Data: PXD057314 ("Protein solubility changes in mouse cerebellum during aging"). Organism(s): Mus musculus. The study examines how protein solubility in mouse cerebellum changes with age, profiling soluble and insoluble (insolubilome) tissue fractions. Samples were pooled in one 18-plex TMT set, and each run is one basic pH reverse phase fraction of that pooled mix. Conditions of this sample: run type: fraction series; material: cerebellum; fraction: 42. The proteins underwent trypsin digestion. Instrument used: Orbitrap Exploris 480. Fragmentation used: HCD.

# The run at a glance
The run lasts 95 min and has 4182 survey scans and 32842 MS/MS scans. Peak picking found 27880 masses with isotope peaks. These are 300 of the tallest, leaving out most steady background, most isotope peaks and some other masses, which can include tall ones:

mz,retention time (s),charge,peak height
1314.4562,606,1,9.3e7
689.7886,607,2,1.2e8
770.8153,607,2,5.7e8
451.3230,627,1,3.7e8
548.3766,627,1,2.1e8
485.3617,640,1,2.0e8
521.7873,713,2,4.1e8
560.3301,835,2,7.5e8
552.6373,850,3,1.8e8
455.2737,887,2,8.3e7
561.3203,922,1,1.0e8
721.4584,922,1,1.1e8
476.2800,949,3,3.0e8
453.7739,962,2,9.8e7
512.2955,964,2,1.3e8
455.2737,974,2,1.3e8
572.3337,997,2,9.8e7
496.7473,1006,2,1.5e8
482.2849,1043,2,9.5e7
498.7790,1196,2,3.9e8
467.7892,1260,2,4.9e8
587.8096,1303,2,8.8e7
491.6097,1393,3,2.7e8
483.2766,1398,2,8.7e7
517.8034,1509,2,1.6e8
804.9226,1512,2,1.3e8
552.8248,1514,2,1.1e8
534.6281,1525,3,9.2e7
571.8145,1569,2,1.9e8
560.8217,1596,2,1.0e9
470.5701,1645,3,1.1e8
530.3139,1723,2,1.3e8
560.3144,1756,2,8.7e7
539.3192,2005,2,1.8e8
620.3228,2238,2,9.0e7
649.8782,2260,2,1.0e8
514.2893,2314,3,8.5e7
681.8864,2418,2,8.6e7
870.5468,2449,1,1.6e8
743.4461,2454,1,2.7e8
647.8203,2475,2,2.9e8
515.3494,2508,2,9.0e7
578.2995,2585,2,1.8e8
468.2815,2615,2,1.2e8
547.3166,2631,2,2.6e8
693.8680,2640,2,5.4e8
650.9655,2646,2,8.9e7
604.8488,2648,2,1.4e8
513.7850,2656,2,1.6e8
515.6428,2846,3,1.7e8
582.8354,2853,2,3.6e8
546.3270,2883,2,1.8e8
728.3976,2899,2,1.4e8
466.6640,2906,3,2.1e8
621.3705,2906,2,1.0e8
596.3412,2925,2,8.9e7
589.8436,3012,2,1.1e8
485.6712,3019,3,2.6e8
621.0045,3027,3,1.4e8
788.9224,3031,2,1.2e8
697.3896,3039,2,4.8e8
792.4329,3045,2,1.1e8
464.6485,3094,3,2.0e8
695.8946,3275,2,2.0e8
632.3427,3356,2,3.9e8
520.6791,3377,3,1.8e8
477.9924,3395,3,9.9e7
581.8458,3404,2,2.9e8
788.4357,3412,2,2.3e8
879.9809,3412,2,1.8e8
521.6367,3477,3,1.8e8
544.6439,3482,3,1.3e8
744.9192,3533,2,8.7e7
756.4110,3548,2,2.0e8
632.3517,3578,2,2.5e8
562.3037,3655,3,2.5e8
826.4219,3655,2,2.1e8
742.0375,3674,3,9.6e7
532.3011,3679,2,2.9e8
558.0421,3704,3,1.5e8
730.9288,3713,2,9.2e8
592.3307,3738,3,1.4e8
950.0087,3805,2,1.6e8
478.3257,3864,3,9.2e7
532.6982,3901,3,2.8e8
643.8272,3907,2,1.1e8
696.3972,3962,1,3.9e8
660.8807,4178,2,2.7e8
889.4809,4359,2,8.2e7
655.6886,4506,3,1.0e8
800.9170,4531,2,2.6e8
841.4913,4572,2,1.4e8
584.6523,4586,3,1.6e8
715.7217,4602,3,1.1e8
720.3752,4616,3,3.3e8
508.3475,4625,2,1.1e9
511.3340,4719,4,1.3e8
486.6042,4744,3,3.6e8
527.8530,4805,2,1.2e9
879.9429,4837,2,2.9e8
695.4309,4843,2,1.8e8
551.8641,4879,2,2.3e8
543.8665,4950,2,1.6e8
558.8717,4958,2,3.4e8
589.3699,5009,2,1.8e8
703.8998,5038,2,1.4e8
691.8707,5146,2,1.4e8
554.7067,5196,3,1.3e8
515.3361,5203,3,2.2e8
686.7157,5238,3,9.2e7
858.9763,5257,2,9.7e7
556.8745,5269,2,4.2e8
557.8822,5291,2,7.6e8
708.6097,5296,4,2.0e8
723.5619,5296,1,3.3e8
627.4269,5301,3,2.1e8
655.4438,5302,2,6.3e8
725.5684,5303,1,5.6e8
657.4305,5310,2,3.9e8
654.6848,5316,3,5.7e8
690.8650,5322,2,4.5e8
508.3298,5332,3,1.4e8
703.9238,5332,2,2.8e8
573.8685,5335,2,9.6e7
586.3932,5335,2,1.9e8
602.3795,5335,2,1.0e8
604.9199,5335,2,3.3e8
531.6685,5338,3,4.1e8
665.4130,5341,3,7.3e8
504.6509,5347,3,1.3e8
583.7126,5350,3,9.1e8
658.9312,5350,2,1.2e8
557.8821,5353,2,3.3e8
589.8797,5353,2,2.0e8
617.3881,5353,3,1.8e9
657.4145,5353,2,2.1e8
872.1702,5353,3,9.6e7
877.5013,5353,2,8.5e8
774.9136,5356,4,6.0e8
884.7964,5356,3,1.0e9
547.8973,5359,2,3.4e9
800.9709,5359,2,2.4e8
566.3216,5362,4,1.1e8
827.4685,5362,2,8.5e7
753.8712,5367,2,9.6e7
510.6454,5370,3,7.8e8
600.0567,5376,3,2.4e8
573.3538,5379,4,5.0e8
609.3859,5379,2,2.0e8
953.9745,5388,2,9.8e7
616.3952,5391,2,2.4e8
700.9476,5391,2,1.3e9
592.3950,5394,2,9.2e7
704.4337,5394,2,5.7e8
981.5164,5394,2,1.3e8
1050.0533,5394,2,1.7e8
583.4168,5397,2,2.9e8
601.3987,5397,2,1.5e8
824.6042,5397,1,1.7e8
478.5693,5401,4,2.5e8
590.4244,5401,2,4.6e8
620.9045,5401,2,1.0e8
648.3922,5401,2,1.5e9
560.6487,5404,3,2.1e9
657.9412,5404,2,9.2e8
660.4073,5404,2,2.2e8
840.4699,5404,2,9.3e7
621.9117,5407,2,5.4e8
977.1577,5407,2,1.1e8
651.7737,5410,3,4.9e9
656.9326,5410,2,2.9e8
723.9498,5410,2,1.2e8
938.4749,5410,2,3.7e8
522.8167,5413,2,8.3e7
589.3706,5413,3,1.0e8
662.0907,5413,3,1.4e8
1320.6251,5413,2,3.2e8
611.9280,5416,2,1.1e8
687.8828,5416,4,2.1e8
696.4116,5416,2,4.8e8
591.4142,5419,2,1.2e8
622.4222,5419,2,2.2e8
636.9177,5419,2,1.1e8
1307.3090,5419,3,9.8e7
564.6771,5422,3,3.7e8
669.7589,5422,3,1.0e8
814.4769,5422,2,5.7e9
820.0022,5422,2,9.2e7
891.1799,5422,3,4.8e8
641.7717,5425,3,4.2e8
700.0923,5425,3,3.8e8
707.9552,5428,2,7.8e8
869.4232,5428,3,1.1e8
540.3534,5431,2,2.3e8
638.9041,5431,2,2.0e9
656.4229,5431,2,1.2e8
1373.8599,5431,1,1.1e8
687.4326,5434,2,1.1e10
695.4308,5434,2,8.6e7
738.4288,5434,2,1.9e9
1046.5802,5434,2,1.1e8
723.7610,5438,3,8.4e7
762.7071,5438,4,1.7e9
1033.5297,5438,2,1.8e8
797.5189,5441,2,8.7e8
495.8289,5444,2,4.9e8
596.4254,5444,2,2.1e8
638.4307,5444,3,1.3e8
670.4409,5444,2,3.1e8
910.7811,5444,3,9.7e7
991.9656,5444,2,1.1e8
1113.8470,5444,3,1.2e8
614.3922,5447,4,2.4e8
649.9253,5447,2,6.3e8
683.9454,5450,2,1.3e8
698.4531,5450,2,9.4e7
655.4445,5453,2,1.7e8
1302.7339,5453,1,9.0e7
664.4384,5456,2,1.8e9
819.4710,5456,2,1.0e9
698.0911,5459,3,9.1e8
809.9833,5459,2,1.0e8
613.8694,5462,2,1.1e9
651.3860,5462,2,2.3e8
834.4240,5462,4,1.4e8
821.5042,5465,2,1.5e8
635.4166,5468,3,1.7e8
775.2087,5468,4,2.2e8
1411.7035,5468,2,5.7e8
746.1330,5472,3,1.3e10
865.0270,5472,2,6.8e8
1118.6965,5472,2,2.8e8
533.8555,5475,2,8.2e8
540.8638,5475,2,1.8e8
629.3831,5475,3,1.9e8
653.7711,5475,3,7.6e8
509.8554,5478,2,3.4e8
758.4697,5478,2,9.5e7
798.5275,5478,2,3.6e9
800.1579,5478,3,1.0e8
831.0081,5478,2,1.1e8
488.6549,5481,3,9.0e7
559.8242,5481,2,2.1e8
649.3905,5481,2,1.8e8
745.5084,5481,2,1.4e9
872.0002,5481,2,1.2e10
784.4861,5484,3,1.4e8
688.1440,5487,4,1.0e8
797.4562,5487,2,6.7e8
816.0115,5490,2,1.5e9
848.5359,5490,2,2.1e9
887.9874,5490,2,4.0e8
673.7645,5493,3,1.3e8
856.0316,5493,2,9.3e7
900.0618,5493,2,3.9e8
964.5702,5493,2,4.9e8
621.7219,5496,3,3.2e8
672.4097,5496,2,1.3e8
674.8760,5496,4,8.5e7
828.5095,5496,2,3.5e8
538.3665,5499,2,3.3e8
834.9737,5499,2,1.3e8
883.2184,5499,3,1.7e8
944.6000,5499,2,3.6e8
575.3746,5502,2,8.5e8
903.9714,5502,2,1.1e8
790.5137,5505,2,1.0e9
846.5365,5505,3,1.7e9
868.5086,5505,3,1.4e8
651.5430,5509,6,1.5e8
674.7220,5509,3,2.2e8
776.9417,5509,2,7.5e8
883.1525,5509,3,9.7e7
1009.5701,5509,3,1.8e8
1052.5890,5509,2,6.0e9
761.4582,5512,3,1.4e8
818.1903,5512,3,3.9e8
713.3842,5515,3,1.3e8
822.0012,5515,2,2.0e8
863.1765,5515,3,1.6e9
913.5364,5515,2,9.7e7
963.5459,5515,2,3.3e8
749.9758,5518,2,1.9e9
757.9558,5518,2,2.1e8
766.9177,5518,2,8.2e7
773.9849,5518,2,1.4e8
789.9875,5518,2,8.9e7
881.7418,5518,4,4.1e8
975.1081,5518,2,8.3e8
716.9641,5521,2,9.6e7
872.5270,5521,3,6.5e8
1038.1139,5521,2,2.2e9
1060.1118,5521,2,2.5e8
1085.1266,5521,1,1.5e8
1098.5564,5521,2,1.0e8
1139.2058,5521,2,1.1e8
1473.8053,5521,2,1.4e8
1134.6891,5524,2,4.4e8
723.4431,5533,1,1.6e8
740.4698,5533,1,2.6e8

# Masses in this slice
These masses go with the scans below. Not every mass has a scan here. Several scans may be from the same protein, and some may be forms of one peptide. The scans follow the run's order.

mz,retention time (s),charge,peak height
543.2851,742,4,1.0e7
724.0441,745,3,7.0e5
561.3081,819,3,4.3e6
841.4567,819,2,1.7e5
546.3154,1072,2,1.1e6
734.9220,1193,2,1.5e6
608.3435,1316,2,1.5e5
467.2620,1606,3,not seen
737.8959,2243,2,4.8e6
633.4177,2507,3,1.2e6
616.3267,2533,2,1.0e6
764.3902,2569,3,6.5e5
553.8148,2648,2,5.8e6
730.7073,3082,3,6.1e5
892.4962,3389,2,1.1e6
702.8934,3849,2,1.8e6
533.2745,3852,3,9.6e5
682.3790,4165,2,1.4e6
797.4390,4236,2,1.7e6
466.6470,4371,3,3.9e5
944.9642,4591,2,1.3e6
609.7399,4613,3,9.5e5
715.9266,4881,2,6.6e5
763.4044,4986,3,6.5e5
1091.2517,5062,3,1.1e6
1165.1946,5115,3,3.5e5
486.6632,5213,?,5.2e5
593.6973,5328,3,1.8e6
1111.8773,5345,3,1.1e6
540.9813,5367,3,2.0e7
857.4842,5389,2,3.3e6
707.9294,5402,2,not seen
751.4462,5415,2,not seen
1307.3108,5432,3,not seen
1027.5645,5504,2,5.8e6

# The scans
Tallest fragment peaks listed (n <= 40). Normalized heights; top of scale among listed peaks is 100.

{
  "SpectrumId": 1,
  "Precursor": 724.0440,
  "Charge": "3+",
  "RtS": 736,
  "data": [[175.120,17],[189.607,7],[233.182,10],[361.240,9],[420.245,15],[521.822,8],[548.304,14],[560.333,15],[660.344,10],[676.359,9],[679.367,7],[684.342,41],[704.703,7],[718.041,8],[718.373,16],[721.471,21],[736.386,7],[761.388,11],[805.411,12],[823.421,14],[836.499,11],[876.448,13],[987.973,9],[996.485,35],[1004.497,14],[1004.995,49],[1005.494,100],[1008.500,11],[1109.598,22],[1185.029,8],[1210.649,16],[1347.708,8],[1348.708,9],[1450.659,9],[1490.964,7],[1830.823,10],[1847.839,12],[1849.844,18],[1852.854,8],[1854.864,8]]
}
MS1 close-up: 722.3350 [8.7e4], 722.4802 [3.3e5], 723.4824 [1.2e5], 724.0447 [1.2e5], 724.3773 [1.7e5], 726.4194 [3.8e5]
Candidate peptides:
1. [TMTpro]-DQTSSHTSADDK[TMTpro]NR (high, 99%)
Fragment matches:
- 175.120: y1
- 361.240: y3++
- 420.245: b1
- 548.304: b2
- 718.041: precursor-H2O+++
- 718.373: precursor-NH3+++
- 721.471: y3
- 736.386: b4
- 761.388: y11++
- 805.411: b5-H2O
- 823.421: b5
- 836.499: y4
- 1109.598: y7
- 1210.649: y8
- 1347.708: y9
- 1348.708: y9 M+1

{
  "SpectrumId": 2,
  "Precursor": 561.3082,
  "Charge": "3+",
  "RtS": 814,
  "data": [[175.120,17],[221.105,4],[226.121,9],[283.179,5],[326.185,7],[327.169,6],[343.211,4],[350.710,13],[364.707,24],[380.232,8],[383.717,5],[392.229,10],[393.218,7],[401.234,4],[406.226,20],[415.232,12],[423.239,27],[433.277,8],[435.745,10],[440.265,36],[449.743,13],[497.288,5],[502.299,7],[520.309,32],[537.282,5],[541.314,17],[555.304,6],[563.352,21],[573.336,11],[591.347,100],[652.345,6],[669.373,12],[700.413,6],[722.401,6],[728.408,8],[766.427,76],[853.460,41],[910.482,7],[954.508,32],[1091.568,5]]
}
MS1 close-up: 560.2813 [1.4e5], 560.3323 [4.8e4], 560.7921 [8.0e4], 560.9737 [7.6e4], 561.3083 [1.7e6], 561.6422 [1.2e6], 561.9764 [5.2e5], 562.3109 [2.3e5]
Candidate peptides:
1. [TMTpro]-GASAHTSPQTPPAR (high, 99%)
Fragment matches:
- 175.120: y1
- 226.121: int(PQ)
- 326.185: y3-NH3
- 327.169: int(PQT)
- 343.211: y3
- 364.707: b5++
- 383.717: y7++
- 406.226: b6-H2O++
- 415.232: b6++
- 423.239: y4-NH3
- 433.277: b2
- 440.265: y4
- 449.743: b7-H2O++
- 502.299: b3-H2O
- 520.309: b3
- 537.282: y10-H2O++
- 541.314: y5
- 555.304: precursor-H2O+++
- 563.352: a4
- 573.336: b4-H2O
- 591.347: b4
- 652.345: y6-NH3
- 669.373: y6
- 700.413: a5
- 728.408: b5
- 766.427: y7
- 853.460: y8
- 954.508: y9
- 1091.568: y10

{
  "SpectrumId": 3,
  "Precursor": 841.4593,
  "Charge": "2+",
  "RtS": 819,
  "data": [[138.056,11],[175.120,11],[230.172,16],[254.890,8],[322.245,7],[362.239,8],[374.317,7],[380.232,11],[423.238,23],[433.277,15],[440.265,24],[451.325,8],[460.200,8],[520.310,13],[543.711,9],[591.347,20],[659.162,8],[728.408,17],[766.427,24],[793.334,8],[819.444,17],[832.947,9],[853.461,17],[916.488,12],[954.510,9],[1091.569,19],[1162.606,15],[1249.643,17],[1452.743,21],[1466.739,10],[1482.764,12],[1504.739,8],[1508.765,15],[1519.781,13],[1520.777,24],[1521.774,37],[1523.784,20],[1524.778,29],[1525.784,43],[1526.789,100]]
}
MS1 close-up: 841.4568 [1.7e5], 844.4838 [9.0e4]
Same neutral mass as scan 2, in a different charge state and at about the same time. The peaks in common include scan 2's b4, b5, y1, y4, y7, y8, y9 and y10.
Candidate peptides:
1. [TMTpro]-GASAHTSPQTPPAR (high, 99%)
Fragment matches:
- 175.120: y1
- 362.239: b1
- 423.238: y4-NH3
- 433.277: b2
- 440.265: y4
- 520.310: b3
- 591.347: b4
- 728.408: b5
- 766.427: y7
- 832.947: precursor-NH3++
- 853.461: y8
- 916.488: b7
- 954.510: y9
- 1091.569: y10
- 1162.606: y11
- 1249.643: y12

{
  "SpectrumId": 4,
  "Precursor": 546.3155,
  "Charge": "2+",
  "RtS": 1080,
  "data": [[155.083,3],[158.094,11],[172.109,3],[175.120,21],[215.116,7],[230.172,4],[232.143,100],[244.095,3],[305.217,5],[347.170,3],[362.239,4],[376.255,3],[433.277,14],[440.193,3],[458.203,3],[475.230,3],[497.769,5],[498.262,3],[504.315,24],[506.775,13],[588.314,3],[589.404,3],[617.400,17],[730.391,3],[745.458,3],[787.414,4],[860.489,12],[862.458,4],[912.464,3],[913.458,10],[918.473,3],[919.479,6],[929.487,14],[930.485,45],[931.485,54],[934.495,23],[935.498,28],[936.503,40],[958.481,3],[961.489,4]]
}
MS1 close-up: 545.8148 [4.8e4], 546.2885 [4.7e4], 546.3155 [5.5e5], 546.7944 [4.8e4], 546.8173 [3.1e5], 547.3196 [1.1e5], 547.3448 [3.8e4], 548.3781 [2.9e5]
Candidate peptides:
1. [TMTpro]-GAAIQDGR (high, 99%)
Fragment matches:
- 158.094: y1-NH3
- 175.120: y1
- 215.116: y2-NH3
- 232.143: y2
- 244.095: int(QD)
- 305.217: intact tag
- 347.170: y3
- 362.239: b1
- 433.277: b2
- 458.203: y4-NH3
- 475.230: y4
- 504.315: b3
- 588.314: y5
- 589.404: a4
- 617.400: b4
- 730.391: y7
- 745.458: b5
- 860.489: b6

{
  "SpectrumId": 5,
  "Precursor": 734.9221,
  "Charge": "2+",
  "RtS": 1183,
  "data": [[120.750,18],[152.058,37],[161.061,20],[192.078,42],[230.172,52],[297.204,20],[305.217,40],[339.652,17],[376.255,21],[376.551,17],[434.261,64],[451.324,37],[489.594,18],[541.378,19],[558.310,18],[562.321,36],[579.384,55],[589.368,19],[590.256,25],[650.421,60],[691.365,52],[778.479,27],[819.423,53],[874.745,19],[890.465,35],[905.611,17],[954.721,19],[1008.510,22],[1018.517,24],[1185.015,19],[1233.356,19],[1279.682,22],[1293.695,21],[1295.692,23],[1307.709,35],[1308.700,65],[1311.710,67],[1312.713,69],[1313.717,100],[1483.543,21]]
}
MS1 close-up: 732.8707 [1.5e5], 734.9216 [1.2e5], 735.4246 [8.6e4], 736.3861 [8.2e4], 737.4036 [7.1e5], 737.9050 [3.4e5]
Candidate peptides:
1. [TMTpro]-EQEQAQK[TMTpro] (high, 99%)
Fragment matches:
- 305.217: intact tag
- 434.261: b1
- 451.324: y1
- 562.321: b2
- 579.384: y2
- 650.421: y3
- 691.365: b3
- 778.479: y4
- 819.423: b4
- 890.465: b5
- 1018.517: b6

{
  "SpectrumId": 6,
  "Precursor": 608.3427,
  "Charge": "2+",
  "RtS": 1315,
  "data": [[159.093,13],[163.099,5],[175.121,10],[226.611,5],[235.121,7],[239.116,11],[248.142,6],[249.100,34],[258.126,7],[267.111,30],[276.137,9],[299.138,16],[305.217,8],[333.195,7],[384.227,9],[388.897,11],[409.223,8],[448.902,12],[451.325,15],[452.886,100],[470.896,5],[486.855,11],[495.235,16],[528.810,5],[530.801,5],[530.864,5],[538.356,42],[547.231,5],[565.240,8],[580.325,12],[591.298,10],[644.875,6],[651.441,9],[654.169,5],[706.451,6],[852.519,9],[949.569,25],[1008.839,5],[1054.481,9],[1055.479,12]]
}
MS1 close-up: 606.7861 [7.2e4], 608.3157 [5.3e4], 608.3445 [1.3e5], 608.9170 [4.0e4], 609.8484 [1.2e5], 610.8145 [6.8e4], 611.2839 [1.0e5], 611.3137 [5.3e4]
Candidate peptides:
1. [Acetyl]-SHPSNISK[TMTpro] (high, 99%)
Fragment matches:
- 239.116: a2
- 249.100: b2-H2O
- 267.111: b2
- 299.138: int(PSN)
- 305.217: intact tag
- 451.325: y1
- 538.356: y2
- 547.231: b5-H2O
- 565.240: b5
- 651.441: y3
- 852.519: y5
- 949.569: y6

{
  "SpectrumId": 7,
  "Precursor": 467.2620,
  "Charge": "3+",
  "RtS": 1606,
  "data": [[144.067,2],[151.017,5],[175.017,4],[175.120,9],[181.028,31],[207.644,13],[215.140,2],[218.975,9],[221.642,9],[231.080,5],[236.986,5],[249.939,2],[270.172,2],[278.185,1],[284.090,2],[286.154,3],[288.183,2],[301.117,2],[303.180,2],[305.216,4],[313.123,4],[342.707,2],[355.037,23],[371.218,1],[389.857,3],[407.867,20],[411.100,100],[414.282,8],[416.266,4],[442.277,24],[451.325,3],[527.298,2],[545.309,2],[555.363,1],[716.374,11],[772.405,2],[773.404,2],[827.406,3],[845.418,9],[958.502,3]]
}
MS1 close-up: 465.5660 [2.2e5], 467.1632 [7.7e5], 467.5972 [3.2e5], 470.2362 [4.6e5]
Candidate peptides:
1. [TMTpro]-HLEGNELQR (high, 99%)
Fragment matches:
- 175.120: y1
- 221.642: b1++
- 278.185: b2++
- 286.154: y2-NH3
- 301.117: int(EGN)
- 303.180: y2
- 305.216: intact tag
- 342.707: b3++
- 371.218: b4++
- 414.282: a1
- 416.266: y3
- 442.277: b1
- 527.298: y4-H2O
- 545.309: y4
- 555.363: b2
- 716.374: y6
- 827.406: y7-H2O
- 845.418: y7
- 958.502: y8

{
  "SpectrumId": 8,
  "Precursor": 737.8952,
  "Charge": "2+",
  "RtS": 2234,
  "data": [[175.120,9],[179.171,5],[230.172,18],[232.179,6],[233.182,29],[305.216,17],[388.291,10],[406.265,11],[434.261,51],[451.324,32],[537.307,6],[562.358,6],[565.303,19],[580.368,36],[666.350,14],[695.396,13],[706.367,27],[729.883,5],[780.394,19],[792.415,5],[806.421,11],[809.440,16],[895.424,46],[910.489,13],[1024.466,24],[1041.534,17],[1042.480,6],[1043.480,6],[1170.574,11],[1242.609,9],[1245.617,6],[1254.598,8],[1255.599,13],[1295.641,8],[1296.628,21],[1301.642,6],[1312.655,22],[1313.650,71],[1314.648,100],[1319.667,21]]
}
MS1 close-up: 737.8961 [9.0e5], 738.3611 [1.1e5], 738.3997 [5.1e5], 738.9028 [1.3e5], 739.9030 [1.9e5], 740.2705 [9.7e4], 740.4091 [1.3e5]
Candidate peptides:
1. [TMTpro]-EMTNDEK[TMTpro] (high, 99%)
Fragment matches:
- 305.216: intact tag
- 406.265: a1
- 434.261: b1
- 451.324: y1
- 537.307: a2
- 562.358: y2-H2O
- 565.303: b2
- 580.368: y2
- 666.350: b3
- 695.396: y3
- 780.394: b4
- 792.415: y4-NH3
- 809.440: y4
- 895.424: b5
- 910.489: y5
- 1024.466: b6
- 1041.534: y6

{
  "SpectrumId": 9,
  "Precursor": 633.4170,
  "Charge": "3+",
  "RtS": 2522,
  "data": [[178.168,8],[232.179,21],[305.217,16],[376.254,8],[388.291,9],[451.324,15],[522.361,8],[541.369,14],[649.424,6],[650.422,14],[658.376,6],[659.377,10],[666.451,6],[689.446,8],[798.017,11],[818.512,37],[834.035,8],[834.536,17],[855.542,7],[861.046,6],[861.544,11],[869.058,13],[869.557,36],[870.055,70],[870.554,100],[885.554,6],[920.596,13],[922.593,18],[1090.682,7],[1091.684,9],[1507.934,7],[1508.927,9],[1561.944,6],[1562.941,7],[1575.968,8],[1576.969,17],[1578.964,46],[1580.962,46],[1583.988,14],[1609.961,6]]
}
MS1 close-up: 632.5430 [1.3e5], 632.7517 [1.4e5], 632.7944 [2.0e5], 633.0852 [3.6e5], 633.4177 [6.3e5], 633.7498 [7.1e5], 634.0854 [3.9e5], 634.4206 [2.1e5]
Candidate peptides:
1. [TMTpro]-AK[TMTpro]LNITPTK[TMTpro] (fairly high, 90%)
Fragment matches:
- 305.217: intact tag
- 376.254: b1
- 451.324: y1
- 649.424: y3
- 1090.682: y7
- 1091.684: y7 M+1

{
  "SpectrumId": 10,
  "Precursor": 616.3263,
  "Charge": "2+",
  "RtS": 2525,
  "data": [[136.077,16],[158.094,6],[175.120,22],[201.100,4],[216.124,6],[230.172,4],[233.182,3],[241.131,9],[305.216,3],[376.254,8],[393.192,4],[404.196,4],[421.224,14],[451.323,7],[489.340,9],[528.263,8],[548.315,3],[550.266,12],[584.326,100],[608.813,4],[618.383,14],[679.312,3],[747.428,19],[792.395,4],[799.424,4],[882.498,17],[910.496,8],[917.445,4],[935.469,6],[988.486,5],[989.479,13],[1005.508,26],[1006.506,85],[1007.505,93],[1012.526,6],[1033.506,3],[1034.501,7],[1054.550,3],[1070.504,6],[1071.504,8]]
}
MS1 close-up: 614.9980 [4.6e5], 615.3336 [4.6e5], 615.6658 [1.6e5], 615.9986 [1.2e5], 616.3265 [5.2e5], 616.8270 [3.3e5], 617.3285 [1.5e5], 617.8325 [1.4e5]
Candidate peptides:
1. [TMTpro]-AIEEYM[Oxidation]R (high, 99%)
Fragment matches:
- 136.077: Y immonium
- 158.094: y1-NH3
- 175.120: y1
- 305.216: intact tag
- 376.254: b1
- 421.224: y3-CH4SO
- 489.340: b2
- 550.266: y4-CH4SO
- 584.326: precursor-CH4SO++
- 618.383: b3
- 679.312: y5-CH4SO
- 747.428: b4
- 792.395: y6-CH4SO
- 882.498: a5
- 910.496: b5

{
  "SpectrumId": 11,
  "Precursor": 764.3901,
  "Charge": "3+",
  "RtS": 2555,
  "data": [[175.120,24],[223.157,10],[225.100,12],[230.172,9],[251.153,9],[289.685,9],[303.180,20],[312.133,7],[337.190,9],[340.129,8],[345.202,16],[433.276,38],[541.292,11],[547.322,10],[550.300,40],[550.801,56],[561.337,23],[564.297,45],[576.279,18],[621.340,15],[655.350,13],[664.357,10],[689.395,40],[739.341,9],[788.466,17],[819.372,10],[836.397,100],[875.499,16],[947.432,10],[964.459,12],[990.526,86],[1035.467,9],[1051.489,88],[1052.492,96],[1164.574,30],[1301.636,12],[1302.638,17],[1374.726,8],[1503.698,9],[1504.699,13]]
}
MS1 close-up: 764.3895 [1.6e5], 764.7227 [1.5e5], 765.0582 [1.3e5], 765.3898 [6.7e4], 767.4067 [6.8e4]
Candidate peptides:
1. [TMTpro]-QQQVSDHISQPYGSEQR (high, 99%)
Fragment matches:
- 175.120: y1
- 223.157: int(HI-CO)
- 251.153: int(HI)
- 303.180: y2
- 340.129: int(SDH)
- 433.276: b1
- 561.337: b2
- 564.297: b7++
- 576.279: y5
- 655.350: b9-H2O++
- 664.357: b9++
- 689.395: b3
- 739.341: y6
- 788.466: b4
- 819.372: y7-NH3
- 836.397: y7
- 875.499: b5
- 947.432: y8-NH3
- 964.459: y8
- 990.526: b6
- 1051.489: y9
- 1052.492: y9 M+1
- 1164.574: y10
- 1301.636: y11
- 1302.638: y11 M+1
- 1503.698: y13
- 1504.699: y13 M+1

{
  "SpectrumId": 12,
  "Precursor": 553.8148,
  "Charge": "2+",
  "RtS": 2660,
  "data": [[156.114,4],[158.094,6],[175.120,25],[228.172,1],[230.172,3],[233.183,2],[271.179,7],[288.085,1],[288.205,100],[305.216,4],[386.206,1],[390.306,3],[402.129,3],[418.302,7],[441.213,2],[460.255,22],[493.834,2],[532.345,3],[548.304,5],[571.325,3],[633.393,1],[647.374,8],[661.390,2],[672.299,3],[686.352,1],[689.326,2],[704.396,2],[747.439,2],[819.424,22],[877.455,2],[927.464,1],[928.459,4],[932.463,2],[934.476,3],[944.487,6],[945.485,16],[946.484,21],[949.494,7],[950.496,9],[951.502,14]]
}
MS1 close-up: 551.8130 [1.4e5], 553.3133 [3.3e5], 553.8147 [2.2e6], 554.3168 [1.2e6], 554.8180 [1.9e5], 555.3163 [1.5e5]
Candidate peptides:
1. [TMTpro]-INDGDLR (high, 99%)
Fragment matches:
- 158.094: y1-NH3
- 175.120: y1
- 271.179: y2-NH3
- 288.085: int(DGD)
- 288.205: y2
- 305.216: intact tag
- 386.206: y3-NH3
- 390.306: a1
- 402.129: int(NDGD)
- 418.302: b1
- 460.255: y4
- 532.345: b2
- 647.374: b3
- 672.299: y6-NH3
- 689.326: y6
- 704.396: b4
- 819.424: b5

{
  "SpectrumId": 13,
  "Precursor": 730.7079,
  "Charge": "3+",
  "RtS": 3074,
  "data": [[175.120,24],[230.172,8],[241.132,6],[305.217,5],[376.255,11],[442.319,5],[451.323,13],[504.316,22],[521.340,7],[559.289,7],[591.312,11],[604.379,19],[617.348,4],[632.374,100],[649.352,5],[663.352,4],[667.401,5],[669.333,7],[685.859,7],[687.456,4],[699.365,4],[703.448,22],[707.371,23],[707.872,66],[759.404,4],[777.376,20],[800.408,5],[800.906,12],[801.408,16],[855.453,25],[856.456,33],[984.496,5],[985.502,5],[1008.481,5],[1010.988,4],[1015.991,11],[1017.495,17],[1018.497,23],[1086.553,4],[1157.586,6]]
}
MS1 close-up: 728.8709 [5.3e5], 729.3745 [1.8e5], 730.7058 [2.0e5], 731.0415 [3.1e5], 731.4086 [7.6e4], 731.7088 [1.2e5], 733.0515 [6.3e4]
Candidate peptides:
1. [TMTpro]-GGGDADTRATEPPAWTGAR (fairly high, 90%)
Fragment matches:
- 175.120: y1
- 305.217: intact tag
- 591.312: b4
- 707.371: y13++
- 777.376: b6
- 800.408: y15++
- 800.906: b14++
- 801.408: b14++ M+1
- 855.453: y8
- 984.496: y9
- 985.502: y9 M+1
- 1017.495: b8-NH3

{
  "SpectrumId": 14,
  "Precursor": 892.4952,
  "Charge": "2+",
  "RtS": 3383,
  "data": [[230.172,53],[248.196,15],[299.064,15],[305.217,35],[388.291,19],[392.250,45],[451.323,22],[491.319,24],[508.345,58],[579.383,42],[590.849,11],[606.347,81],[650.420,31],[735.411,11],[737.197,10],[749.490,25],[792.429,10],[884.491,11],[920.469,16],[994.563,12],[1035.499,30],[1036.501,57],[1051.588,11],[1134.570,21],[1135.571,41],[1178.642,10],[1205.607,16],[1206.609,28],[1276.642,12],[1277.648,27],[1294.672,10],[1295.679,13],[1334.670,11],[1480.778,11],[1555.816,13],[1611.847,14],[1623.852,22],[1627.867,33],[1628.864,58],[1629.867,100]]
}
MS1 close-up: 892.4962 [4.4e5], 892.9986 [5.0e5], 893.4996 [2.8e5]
Candidate peptides:
1. [TMTpro]-SVDQGEDVAAGK[TMTpro] (high, 99%)
Fragment matches:
- 305.217: intact tag
- 392.250: b1
- 451.323: y1
- 491.319: b2
- 508.345: y2
- 579.383: y3
- 606.347: b3
- 650.420: y4
- 749.490: y5
- 920.469: b6
- 1035.499: b7
- 1134.570: b8
- 1178.642: y9
- 1205.607: b9
- 1276.642: b10

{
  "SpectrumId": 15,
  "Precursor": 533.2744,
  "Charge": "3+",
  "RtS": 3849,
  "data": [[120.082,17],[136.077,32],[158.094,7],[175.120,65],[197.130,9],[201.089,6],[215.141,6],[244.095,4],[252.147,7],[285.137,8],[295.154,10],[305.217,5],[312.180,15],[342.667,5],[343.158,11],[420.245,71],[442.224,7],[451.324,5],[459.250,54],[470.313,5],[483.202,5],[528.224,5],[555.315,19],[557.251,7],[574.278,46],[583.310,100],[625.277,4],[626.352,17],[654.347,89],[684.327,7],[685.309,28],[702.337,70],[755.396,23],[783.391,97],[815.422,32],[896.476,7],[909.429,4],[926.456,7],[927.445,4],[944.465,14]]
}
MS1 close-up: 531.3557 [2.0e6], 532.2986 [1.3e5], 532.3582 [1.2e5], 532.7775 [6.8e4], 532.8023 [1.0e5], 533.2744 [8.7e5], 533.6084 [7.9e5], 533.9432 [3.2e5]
Candidate peptides:
1. [TMTpro]-DYAEIQDFHR (high, 99%)
Fragment matches:
- 120.082: F immonium
- 136.077: Y immonium
- 158.094: y1-NH3
- 175.120: y1
- 201.089: int(AE)
- 244.095: int(QD)
- 285.137: int(FH)
- 295.154: y2-NH3
- 305.217: intact tag
- 312.180: y2
- 342.667: y5-H2O++
- 343.158: y5-NH3++
- 420.245: b1
- 442.224: y3-NH3
- 459.250: y3
- 528.224: int(QDFH)
- 555.315: a2
- 557.251: y4-NH3
- 574.278: y4
- 583.310: b2
- 626.352: a3
- 654.347: b3
- 684.327: y5-H2O
- 685.309: y5-NH3
- 702.337: y5
- 755.396: a4
- 783.391: b4
- 815.422: y6
- 896.476: b5
- 926.456: y7-H2O
- 927.445: y7-NH3
- 944.465: y7

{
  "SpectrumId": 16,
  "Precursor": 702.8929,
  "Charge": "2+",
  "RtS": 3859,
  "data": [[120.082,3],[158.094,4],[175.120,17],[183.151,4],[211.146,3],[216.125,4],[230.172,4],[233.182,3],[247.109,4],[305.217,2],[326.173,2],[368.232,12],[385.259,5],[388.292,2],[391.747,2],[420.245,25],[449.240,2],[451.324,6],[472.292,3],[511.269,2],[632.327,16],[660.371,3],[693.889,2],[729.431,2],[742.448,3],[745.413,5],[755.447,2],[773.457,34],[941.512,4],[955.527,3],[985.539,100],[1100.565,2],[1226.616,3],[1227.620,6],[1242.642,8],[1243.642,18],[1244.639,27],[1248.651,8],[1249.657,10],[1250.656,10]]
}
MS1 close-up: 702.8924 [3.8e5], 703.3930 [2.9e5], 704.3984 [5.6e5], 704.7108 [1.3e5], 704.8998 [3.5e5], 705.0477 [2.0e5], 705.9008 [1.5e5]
Candidate peptides:
1. [TMTpro]-DPDITSSPIR (high, 99%)
Fragment matches:
- 158.094: y1-NH3
- 175.120: y1
- 183.151: int(PI-CO)
- 211.146: int(PI)
- 305.217: intact tag
- 326.173: int(PDI)
- 368.232: y3-NH3
- 385.259: y3
- 420.245: b1
- 472.292: y4
- 632.327: b3
- 660.371: y6
- 693.889: precursor-H2O++
- 745.413: b4
- 755.447: y7-H2O
- 773.457: y7
- 985.539: y9

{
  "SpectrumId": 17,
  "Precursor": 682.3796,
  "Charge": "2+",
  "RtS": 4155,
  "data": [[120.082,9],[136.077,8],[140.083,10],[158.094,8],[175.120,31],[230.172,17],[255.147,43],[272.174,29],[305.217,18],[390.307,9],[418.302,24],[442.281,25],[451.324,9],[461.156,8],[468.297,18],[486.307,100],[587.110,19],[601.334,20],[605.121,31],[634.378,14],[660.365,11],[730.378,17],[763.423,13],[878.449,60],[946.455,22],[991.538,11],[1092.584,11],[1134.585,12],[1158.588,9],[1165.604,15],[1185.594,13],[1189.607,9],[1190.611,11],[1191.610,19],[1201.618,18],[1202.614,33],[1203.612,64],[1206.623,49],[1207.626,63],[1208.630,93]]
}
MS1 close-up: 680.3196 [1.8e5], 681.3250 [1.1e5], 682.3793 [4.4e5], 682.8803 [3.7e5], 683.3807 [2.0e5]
Candidate peptides:
1. [TMTpro]-ISEEDLTPR (high, 99%)
Fragment matches:
- 158.094: y1-NH3
- 175.120: y1
- 255.147: y2-NH3
- 272.174: y2
- 305.217: intact tag
- 390.307: a1
- 418.302: b1
- 461.156: int(SEED)
- 468.297: y4-H2O
- 486.307: y4
- 601.334: y5
- 634.378: b3
- 730.378: y6
- 763.423: b4
- 878.449: b5
- 946.455: y8
- 991.538: b6
- 1092.584: b7

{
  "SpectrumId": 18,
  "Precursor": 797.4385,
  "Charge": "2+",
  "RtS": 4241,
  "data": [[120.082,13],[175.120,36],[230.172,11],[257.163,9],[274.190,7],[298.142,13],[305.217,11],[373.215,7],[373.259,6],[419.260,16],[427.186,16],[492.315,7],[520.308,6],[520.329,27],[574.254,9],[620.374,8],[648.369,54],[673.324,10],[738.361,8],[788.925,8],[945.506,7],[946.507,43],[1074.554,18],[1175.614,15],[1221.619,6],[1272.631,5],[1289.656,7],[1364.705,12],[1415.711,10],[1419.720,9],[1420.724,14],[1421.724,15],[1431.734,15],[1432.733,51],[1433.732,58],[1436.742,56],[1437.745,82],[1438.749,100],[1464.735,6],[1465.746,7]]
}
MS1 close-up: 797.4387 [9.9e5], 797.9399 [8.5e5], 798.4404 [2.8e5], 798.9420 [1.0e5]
Candidate peptides:
1. [TMTpro]-NTQPAEEFVVR (high, 99%)
Fragment matches:
- 120.082: F immonium
- 175.120: y1
- 257.163: y2-NH3
- 274.190: y2
- 298.142: int(PAE)
- 305.217: intact tag
- 373.259: y3
- 419.260: b1
- 427.186: int(PAEE)
- 492.315: a2
- 520.308: b2
- 520.329: y4
- 574.254: int(PAEEF)
- 620.374: a3
- 648.369: b3
- 673.324: int(PAEEFV)
- 788.925: precursor-NH3++
- 945.506: b6
- 946.507: y8
- 1074.554: b7
- 1175.614: y10
- 1221.619: b8

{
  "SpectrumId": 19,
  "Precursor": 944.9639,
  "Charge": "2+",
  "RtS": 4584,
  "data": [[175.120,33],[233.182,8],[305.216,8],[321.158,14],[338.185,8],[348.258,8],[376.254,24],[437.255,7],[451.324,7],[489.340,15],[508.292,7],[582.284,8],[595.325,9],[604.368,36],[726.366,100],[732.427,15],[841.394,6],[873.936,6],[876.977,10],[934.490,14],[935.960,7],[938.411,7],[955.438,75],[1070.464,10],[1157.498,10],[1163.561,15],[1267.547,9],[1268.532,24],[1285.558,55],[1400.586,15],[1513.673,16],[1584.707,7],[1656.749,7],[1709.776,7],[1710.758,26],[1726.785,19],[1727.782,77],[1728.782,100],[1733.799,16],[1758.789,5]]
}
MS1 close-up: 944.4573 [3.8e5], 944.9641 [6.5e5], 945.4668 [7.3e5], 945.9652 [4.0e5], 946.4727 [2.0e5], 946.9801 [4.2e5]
Candidate peptides:
1. [TMTpro]-ALDQSDNDMSAVYR (high, 99%)
Fragment matches:
- 175.120: y1
- 305.216: intact tag
- 321.158: y2-NH3
- 338.185: y2
- 348.258: a1
- 376.254: b1
- 437.255: y3
- 489.340: b2
- 508.292: y4
- 595.325: y5
- 604.368: b3
- 726.366: y6
- 732.427: b4
- 841.394: y7
- 934.490: b6
- 935.960: precursor-H2O++
- 938.411: y8-NH3
- 955.438: y8
- 1070.464: y9
- 1157.498: y10
- 1163.561: b8
- 1267.547: y11-H2O
- 1268.532: y11-NH3
- 1285.558: y11
- 1400.586: y12
- 1513.673: y13

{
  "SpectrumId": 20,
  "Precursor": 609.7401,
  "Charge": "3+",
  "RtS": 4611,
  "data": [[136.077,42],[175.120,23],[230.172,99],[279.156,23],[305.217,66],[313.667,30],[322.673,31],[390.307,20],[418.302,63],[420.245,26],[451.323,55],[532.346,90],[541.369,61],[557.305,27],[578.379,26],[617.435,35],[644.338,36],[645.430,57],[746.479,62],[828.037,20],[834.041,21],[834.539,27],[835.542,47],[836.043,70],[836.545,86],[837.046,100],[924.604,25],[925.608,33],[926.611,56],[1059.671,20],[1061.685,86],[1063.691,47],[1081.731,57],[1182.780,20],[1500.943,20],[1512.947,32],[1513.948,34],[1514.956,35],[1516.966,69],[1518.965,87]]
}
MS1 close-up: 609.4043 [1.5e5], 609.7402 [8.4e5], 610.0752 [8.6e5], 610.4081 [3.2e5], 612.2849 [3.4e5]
Candidate peptides:
1. [TMTpro]-LNITPTK[TMTpro]K[TMTpro] (high, 99%)
Fragment matches:
- 305.217: intact tag
- 390.307: a1
- 418.302: b1
- 451.323: y1
- 532.346: b2
- 541.369: y4++
- 617.435: a3
- 645.430: b3
- 746.479: b4
- 1081.731: y4
- 1182.780: y5

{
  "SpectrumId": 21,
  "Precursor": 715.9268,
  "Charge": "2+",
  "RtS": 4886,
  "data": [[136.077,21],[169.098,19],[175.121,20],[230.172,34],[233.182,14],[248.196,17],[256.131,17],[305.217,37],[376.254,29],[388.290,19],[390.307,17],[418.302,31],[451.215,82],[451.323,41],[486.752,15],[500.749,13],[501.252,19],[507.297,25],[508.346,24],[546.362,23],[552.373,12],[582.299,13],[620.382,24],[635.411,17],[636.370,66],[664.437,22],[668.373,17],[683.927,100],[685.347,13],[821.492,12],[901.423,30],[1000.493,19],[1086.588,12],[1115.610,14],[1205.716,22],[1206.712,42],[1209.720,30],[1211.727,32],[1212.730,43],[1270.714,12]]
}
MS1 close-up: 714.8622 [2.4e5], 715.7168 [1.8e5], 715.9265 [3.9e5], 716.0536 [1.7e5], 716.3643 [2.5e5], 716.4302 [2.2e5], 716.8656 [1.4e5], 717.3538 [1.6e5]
Candidate peptides:
1. [TMTpro]-AMLM[Oxidation]GVGK[TMTpro] (high, 99%)
Fragment matches:
- 305.217: intact tag
- 376.254: b1
- 451.323: y1
- 507.297: b2
- 508.346: y2
- 620.382: b3
- 664.437: y4
- 683.927: precursor-CH4SO++

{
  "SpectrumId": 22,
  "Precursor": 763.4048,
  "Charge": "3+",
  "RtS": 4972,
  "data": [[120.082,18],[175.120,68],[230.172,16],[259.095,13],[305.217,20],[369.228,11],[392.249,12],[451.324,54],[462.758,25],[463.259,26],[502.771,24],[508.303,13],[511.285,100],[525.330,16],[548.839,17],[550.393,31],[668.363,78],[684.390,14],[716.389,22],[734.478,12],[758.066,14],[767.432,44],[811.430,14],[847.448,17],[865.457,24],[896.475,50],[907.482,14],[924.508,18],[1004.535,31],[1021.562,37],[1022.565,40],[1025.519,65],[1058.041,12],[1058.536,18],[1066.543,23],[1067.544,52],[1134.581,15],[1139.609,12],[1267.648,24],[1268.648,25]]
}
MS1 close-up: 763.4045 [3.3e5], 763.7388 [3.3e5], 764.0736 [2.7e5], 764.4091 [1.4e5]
Candidate peptides:
1. [TMTpro]-SFEVEEIEPPNSTPPRR (high, 99%)
Fragment matches:
- 120.082: F immonium
- 175.120: y1
- 259.095: int(EE)
- 305.217: intact tag
- 392.249: b1
- 462.758: y8++
- 463.259: y8++ M+1
- 502.771: y9-NH3++
- 508.303: y4-NH3
- 511.285: y9++
- 525.330: y4
- 668.363: b3
- 767.432: b4
- 896.475: b5
- 907.482: y8-NH3
- 924.508: y8
- 1004.535: y9-NH3
- 1021.562: y9
- 1022.565: y9 M+1
- 1025.519: b6
- 1267.648: b8
- 1268.648: b8 M+1

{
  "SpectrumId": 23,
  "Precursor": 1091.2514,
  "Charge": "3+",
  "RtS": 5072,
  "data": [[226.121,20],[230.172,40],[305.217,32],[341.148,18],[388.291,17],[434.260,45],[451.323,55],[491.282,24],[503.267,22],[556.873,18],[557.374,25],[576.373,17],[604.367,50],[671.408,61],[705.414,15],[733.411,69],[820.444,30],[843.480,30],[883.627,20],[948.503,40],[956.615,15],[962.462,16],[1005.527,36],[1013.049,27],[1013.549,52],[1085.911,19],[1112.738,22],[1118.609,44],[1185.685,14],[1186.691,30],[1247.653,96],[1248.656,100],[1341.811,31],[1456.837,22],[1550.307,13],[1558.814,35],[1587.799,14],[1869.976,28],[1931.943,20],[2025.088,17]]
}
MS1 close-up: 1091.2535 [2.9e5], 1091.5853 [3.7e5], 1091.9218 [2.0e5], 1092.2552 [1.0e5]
Candidate peptides:
1. [TMTpro]-EGLESQGLEPQDEVDGGDTQK[TMTpro]K[TMTpro] (high, 99%)
Fragment matches:
- 226.121: int(PQ)
- 305.217: intact tag
- 341.148: int(PQD)
- 434.260: b1
- 451.323: y1
- 491.282: b2
- 556.873: y4++
- 576.373: a3
- 604.367: b3
- 671.408: y7++
- 705.414: a4
- 733.411: b4
- 820.444: b5
- 883.627: y2
- 948.503: b6
- 1005.527: b7
- 1013.049: y13++
- 1013.549: y13++ M+1
- 1112.738: y4
- 1118.609: b8
- 1247.653: b9
- 1248.656: b9 M+1
- 1341.811: y7
- 1456.837: y8
- 1587.799: b12
- 2025.088: y13

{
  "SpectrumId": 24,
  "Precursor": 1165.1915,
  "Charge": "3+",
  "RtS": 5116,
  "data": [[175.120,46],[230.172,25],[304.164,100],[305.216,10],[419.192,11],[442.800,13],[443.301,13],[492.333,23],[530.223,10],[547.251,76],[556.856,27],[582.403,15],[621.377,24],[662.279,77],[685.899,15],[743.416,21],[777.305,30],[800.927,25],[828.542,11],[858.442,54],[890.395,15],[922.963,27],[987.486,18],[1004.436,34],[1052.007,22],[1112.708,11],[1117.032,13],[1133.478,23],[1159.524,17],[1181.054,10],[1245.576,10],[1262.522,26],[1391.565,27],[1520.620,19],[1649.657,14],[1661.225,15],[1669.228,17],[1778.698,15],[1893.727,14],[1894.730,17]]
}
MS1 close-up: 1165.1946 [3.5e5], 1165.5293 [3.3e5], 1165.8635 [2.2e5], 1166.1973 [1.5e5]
Candidate peptides:
1. [TMTpro]-K[TMTpro]FVEEEDDDEEEEEENLDDQDER (high, 99%)
Fragment matches:
- 175.120: y1
- 304.164: y2
- 305.216: intact tag
- 419.192: y3
- 442.800: b2++
- 443.301: b2++ M+1
- 492.333: b3++
- 530.223: y4-NH3
- 547.251: y4
- 556.856: b4++
- 621.377: b5++
- 662.279: y5
- 685.899: b6++
- 743.416: b7++
- 777.305: y6
- 800.927: b8++
- 858.442: b9++
- 890.395: y7
- 922.963: b10++
- 987.486: b11++
- 1004.436: y8
- 1052.007: b12++
- 1112.708: b4
- 1133.478: y9
- 1159.524: precursor-NH3+++
- 1181.054: b14++
- 1245.576: b15++
- 1262.522: y10
- 1391.565: y11
- 1520.620: y12
- 1649.657: y13
- 1778.698: y14
- 1893.727: y15
- 1894.730: y15 M+1

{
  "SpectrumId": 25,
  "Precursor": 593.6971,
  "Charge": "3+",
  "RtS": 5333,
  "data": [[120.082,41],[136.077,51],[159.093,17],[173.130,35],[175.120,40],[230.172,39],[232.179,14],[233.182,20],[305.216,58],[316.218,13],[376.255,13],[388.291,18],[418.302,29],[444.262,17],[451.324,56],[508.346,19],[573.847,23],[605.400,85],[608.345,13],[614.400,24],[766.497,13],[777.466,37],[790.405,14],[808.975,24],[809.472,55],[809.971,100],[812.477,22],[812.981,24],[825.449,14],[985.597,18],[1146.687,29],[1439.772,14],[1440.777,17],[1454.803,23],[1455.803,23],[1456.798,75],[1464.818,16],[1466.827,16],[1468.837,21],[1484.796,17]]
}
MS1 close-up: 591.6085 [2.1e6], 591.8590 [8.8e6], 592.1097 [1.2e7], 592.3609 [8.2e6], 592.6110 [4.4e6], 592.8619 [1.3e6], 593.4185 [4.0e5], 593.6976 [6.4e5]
Candidate peptides:
1. [TMTpro]-LGRYPPWPGK[TMTpro] (high, 99%)
Fragment matches:
- 136.077: Y immonium
- 159.093: W immonium
- 305.216: intact tag
- 316.218: b3++
- 418.302: b1
- 451.324: y1
- 508.346: y2
- 605.400: y3
- 614.400: b3-NH3
- 777.466: b4-NH3
- 985.597: y6

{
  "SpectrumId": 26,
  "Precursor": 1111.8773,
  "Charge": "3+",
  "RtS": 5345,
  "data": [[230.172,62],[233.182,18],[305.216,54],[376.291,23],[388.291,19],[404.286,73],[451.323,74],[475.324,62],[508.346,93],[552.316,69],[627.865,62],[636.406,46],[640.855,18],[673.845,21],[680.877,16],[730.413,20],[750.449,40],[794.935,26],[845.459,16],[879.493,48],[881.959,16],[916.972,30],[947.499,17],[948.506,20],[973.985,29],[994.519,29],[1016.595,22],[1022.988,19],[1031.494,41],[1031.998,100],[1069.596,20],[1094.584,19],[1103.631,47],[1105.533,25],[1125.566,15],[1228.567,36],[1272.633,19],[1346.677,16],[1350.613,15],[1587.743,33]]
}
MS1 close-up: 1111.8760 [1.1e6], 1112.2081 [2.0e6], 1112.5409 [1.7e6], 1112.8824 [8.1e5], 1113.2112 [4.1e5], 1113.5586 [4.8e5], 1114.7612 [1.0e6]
Candidate peptides:
1. [TMTpro]-VAPYRPDQQVEEDDDFMDENQGK[TMTpro] (high, 99%)
Fragment matches:
- 305.216: intact tag
- 376.291: a1
- 404.286: b1
- 451.323: y1
- 475.324: b2
- 508.346: y2
- 552.316: b7++
- 636.406: y3
- 750.449: y4
- 879.493: y5
- 973.985: b14++
- 994.519: y6
- 1022.988: b15-NH3++
- 1031.494: b15++
- 1031.998: b15++ M+1
- 1103.631: b7
- 1125.566: y7
- 1272.633: y8

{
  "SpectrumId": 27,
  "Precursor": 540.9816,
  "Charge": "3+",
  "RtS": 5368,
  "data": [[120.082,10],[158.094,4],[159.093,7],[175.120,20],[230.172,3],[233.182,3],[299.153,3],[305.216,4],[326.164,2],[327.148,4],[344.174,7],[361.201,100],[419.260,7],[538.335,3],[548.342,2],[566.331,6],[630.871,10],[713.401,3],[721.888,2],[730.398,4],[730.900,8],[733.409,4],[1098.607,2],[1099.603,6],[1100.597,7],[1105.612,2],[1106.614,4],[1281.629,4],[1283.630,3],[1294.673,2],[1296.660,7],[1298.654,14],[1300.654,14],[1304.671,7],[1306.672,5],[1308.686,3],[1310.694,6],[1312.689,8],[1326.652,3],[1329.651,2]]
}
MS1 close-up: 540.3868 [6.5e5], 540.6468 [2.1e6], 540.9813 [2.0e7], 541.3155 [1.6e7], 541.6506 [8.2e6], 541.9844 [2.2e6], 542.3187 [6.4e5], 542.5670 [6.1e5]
Candidate peptides:
1. [TMTpro]-NFFK[TMTpro]DWR (high, 99%)
Fragment matches:
- 120.082: F immonium
- 158.094: y1-NH3
- 159.093: W immonium
- 175.120: y1
- 305.216: intact tag
- 344.174: y2-NH3
- 361.201: y2
- 419.260: b1
- 538.335: a2
- 548.342: int(K[TMTpro]D)
- 566.331: b2
- 630.871: b5++
- 713.401: b3

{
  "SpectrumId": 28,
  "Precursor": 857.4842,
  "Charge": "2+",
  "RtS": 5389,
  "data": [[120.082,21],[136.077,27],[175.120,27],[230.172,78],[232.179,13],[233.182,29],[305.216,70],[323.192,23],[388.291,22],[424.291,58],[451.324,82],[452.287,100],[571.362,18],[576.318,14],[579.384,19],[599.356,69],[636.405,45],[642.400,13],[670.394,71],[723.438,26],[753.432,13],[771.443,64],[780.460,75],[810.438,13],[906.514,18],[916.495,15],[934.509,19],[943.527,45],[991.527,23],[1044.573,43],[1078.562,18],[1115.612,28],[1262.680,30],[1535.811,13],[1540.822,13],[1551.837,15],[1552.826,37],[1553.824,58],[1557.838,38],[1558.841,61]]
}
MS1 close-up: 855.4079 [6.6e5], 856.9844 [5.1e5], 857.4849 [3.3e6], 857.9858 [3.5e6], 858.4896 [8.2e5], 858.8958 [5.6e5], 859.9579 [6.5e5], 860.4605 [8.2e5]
Candidate peptides:
1. [TMTpro]-FFATYGSGQK[TMTpro] (high, 99%)
Fragment matches:
- 120.082: F immonium
- 136.077: Y immonium
- 305.216: intact tag
- 424.291: a1
- 451.324: y1
- 452.287: b1
- 571.362: a2
- 579.384: y2
- 599.356: b2
- 636.405: y3
- 642.400: a3
- 670.394: b3
- 723.438: y4
- 753.432: b4-H2O
- 771.443: b4
- 780.460: y5
- 906.514: a5
- 916.495: b5-H2O
- 934.509: b5
- 943.527: y6
- 991.527: b6
- 1044.573: y7
- 1078.562: b7
- 1115.612: y8
- 1262.680: y9

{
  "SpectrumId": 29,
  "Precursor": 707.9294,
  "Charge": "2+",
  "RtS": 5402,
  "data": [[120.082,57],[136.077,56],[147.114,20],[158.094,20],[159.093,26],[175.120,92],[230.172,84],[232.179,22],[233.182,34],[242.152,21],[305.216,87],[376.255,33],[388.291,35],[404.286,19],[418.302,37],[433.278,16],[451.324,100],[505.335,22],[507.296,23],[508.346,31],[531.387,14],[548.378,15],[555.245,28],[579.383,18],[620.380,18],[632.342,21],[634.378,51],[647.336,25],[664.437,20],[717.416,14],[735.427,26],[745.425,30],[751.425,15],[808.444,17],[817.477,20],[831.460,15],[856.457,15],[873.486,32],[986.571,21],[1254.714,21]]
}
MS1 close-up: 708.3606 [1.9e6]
Compared with scan 21, this peptide measures about 15.99 Da lighter. The peaks in common include that scan's b1, b2, b3, y1, y2 and y4.
Candidate peptides:
1. [TMTpro]-AMLMGVGK[TMTpro] (high, 99%)
Fragment matches:
- 305.216: intact tag
- 376.255: b1
- 451.324: y1
- 507.296: b2
- 508.346: y2
- 620.380: b3
- 664.437: y4
- 751.425: b4
- 808.444: b5

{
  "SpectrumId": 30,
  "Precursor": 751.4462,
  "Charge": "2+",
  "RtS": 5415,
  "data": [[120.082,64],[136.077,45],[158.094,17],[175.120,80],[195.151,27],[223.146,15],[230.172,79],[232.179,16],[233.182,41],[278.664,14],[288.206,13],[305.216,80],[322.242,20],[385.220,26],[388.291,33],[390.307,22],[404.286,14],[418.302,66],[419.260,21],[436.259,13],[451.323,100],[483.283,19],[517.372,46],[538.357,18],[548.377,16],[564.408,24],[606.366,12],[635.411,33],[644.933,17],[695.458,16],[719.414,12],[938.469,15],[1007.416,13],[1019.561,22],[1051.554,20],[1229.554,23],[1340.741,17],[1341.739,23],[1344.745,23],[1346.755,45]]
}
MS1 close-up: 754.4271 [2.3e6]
Candidate peptides:
1. [TMTpro]-MGLFNPSK[TMTpro] (high, 98%)
Fragment matches:
- 120.082: F immonium
- 305.216: intact tag
- 436.259: b1
- 451.323: y1
- 538.357: y2
- 606.366: b3
- 635.411: y3

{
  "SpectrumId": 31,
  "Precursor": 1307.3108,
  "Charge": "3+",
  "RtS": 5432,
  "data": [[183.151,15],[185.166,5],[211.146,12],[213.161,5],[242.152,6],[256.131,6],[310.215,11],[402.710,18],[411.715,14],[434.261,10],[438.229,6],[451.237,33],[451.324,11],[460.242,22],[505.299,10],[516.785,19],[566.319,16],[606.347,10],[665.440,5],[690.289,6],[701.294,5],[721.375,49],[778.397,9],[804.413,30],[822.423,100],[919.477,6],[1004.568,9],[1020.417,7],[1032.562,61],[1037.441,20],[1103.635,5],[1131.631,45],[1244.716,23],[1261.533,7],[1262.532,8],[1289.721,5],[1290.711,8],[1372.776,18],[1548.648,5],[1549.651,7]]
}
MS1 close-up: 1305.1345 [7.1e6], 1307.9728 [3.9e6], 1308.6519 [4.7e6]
Candidate peptides:
1. [TMTpro]-EATDTPIVIQPASATETTQLTADSHPSYHTDGFN (fairly high, 90%)
Fragment matches:
- 183.151: int(PI-CO)
- 185.166: int(IV-CO)
- 211.146: int(PI)
- 213.161: int(IV)
- 242.152: int(IQ)
- 256.131: int(PAS)
- 310.215: int(PIV)
- 434.261: b1
- 505.299: b2
- 606.347: b3
- 690.289: y6
- 701.294: int(PSYHTD)
- 721.375: b4
- 804.413: b5-H2O
- 822.423: b5
- 919.477: b6
- 1004.568: a7
- 1020.417: y9-NH3
- 1032.562: b7
- 1037.441: y9
- 1103.635: a8
- 1131.631: b8
- 1244.716: b9
- 1261.533: y11
- 1262.532: y11 M+1
- 1372.776: b10
- 1548.648: y14
- 1549.651: y14 M+1

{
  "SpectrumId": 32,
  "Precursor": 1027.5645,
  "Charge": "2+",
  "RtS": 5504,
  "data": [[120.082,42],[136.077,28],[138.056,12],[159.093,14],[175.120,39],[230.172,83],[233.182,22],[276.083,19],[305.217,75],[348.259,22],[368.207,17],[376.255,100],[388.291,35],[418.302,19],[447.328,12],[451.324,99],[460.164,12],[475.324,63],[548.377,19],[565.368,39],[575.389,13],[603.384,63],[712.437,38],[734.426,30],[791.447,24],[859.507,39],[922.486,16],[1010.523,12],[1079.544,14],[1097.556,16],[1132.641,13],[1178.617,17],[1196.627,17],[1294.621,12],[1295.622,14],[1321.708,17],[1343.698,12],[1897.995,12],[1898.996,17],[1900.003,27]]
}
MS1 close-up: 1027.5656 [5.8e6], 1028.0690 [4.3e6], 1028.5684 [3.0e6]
Candidate peptides:
1. [TMTpro]-AVQMGMSSVFFNK[TMTpro] (high, 99%)
Fragment matches:
- 120.082: F immonium
- 305.217: intact tag
- 348.259: a1
- 376.255: b1
- 447.328: a2
- 451.324: y1
- 475.324: b2
- 565.368: y2
- 575.389: a3
- 603.384: b3
- 712.437: y3
- 734.426: b4
- 791.447: b5
- 859.507: y4
- 922.486: b6
- 1132.641: y7

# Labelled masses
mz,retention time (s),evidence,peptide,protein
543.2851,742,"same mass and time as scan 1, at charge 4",[TMTpro]-DQTSSHTSADDK[TMTpro]NR,Glyr1
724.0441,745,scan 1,[TMTpro]-DQTSSHTSADDK[TMTpro]NR,Glyr1
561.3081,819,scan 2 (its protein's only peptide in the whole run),[TMTpro]-GASAHTSPQTPPAR,Garnl3 (rests on one peptide)
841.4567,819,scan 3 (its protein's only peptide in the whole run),[TMTpro]-GASAHTSPQTPPAR,Garnl3 (rests on one peptide)
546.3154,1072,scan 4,[TMTpro]-GAAIQDGR,Pard3
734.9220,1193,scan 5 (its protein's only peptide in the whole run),[TMTpro]-EQEQAQK[TMTpro],Scyl2 (rests on one peptide)
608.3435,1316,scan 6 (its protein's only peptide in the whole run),[Acetyl]-SHPSNISK[TMTpro],Marchf8 (rests on one peptide)
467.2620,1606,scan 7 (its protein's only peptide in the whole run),[TMTpro]-HLEGNELQR,Fut8 (rests on one peptide)
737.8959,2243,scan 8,[TMTpro]-EMTNDEK[TMTpro],Top1
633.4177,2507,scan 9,[TMTpro]-AK[TMTpro]LNITPTK[TMTpro],Supt6h
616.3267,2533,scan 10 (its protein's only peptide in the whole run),[TMTpro]-AIEEYM[Oxidation]R,Syngap1 (rests on one peptide)
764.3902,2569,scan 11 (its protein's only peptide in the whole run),[TMTpro]-QQQVSDHISQPYGSEQR,Il6st (rests on one peptide)
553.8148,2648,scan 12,[TMTpro]-INDGDLR,Pard3
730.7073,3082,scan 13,[TMTpro]-GGGDADTRATEPPAWTGAR,Pgam5
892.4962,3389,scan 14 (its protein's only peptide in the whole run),[TMTpro]-SVDQGEDVAAGK[TMTpro],Pdzd8 (rests on one peptide)
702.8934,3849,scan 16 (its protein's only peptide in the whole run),[TMTpro]-DPDITSSPIR,Cdh8 (rests on one peptide)
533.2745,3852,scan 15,[TMTpro]-DYAEIQDFHR,Pard3
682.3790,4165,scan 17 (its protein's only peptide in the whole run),[TMTpro]-ISEEDLTPR,Fam13a (rests on one peptide)
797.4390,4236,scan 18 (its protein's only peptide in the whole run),[TMTpro]-NTQPAEEFVVR,Toe1 (rests on one peptide)
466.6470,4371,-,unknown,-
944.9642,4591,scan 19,[TMTpro]-ALDQSDNDMSAVYR,Glyr1
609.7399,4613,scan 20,[TMTpro]-LNITPTK[TMTpro]K[TMTpro],Supt6h
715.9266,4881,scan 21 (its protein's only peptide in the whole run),[TMTpro]-AMLM[Oxidation]GVGK[TMTpro],Dgkg (rests on one peptide)
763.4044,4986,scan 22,[TMTpro]-SFEVEEIEPPNSTPPRR,Septin9
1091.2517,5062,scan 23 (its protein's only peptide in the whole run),[TMTpro]-EGLESQGLEPQDEVDGGDTQK[TMTpro]K[TMTpro],Pikfyve (rests on one peptide)
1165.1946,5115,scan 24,[TMTpro]-K[TMTpro]FVEEEDDDEEEEEENLDDQDER,Supt6h
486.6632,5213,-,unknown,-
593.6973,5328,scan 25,[TMTpro]-LGRYPPWPGK[TMTpro],Glyr1
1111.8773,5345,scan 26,[TMTpro]-VAPYRPDQQVEEDDDFMDENQGK[TMTpro],Supt6h
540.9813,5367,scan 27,[TMTpro]-NFFK[TMTpro]DWR,Top1
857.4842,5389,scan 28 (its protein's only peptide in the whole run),[TMTpro]-FFATYGSGQK[TMTpro],Mrps23 (rests on one peptide)
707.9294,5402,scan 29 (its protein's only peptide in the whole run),[TMTpro]-AMLMGVGK[TMTpro],Dgkg (rests on one peptide)
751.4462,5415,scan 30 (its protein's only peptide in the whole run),[TMTpro]-MGLFNPSK[TMTpro],Exph5 (rests on one peptide)
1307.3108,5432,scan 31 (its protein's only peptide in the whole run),[TMTpro]-EATDTPIVIQPASATETTQLTADSHPSYHTDGFN,Dnajc5 (rests on one peptide)
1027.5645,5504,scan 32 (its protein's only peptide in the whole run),[TMTpro]-AVQMGMSSVFFNK[TMTpro],Aldh1l1 (rests on one peptide)

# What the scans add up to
- Scans 1, 19 and 25: 3 peptides of Cytokine-like nuclear factor N-PAC (Glyr1, Q922P9). These scans cover residues 16-25, 97-110 and 529-542 of its 546 residues.
- Scans 4, 12 and 15: 3 peptides of Partitioning defective 3 homolog (Pard3, Q99NH2). These scans cover residues 327-333, 497-504 and 1075-1084 of its 1333 residues.
- Scans 8 and 27: 2 peptides of DNA topoisomerase 1 (Top1, Q04750). These scans cover residues 279-285 and 287-293 of its 767 residues.
- Scans 9, 20, 24 and 26: 4 peptides of Transcription elongation factor SPT6 (Supt6h, Q62383). These scans cover residues 29-51, 614-623 and 755-777 of its 1726 residues.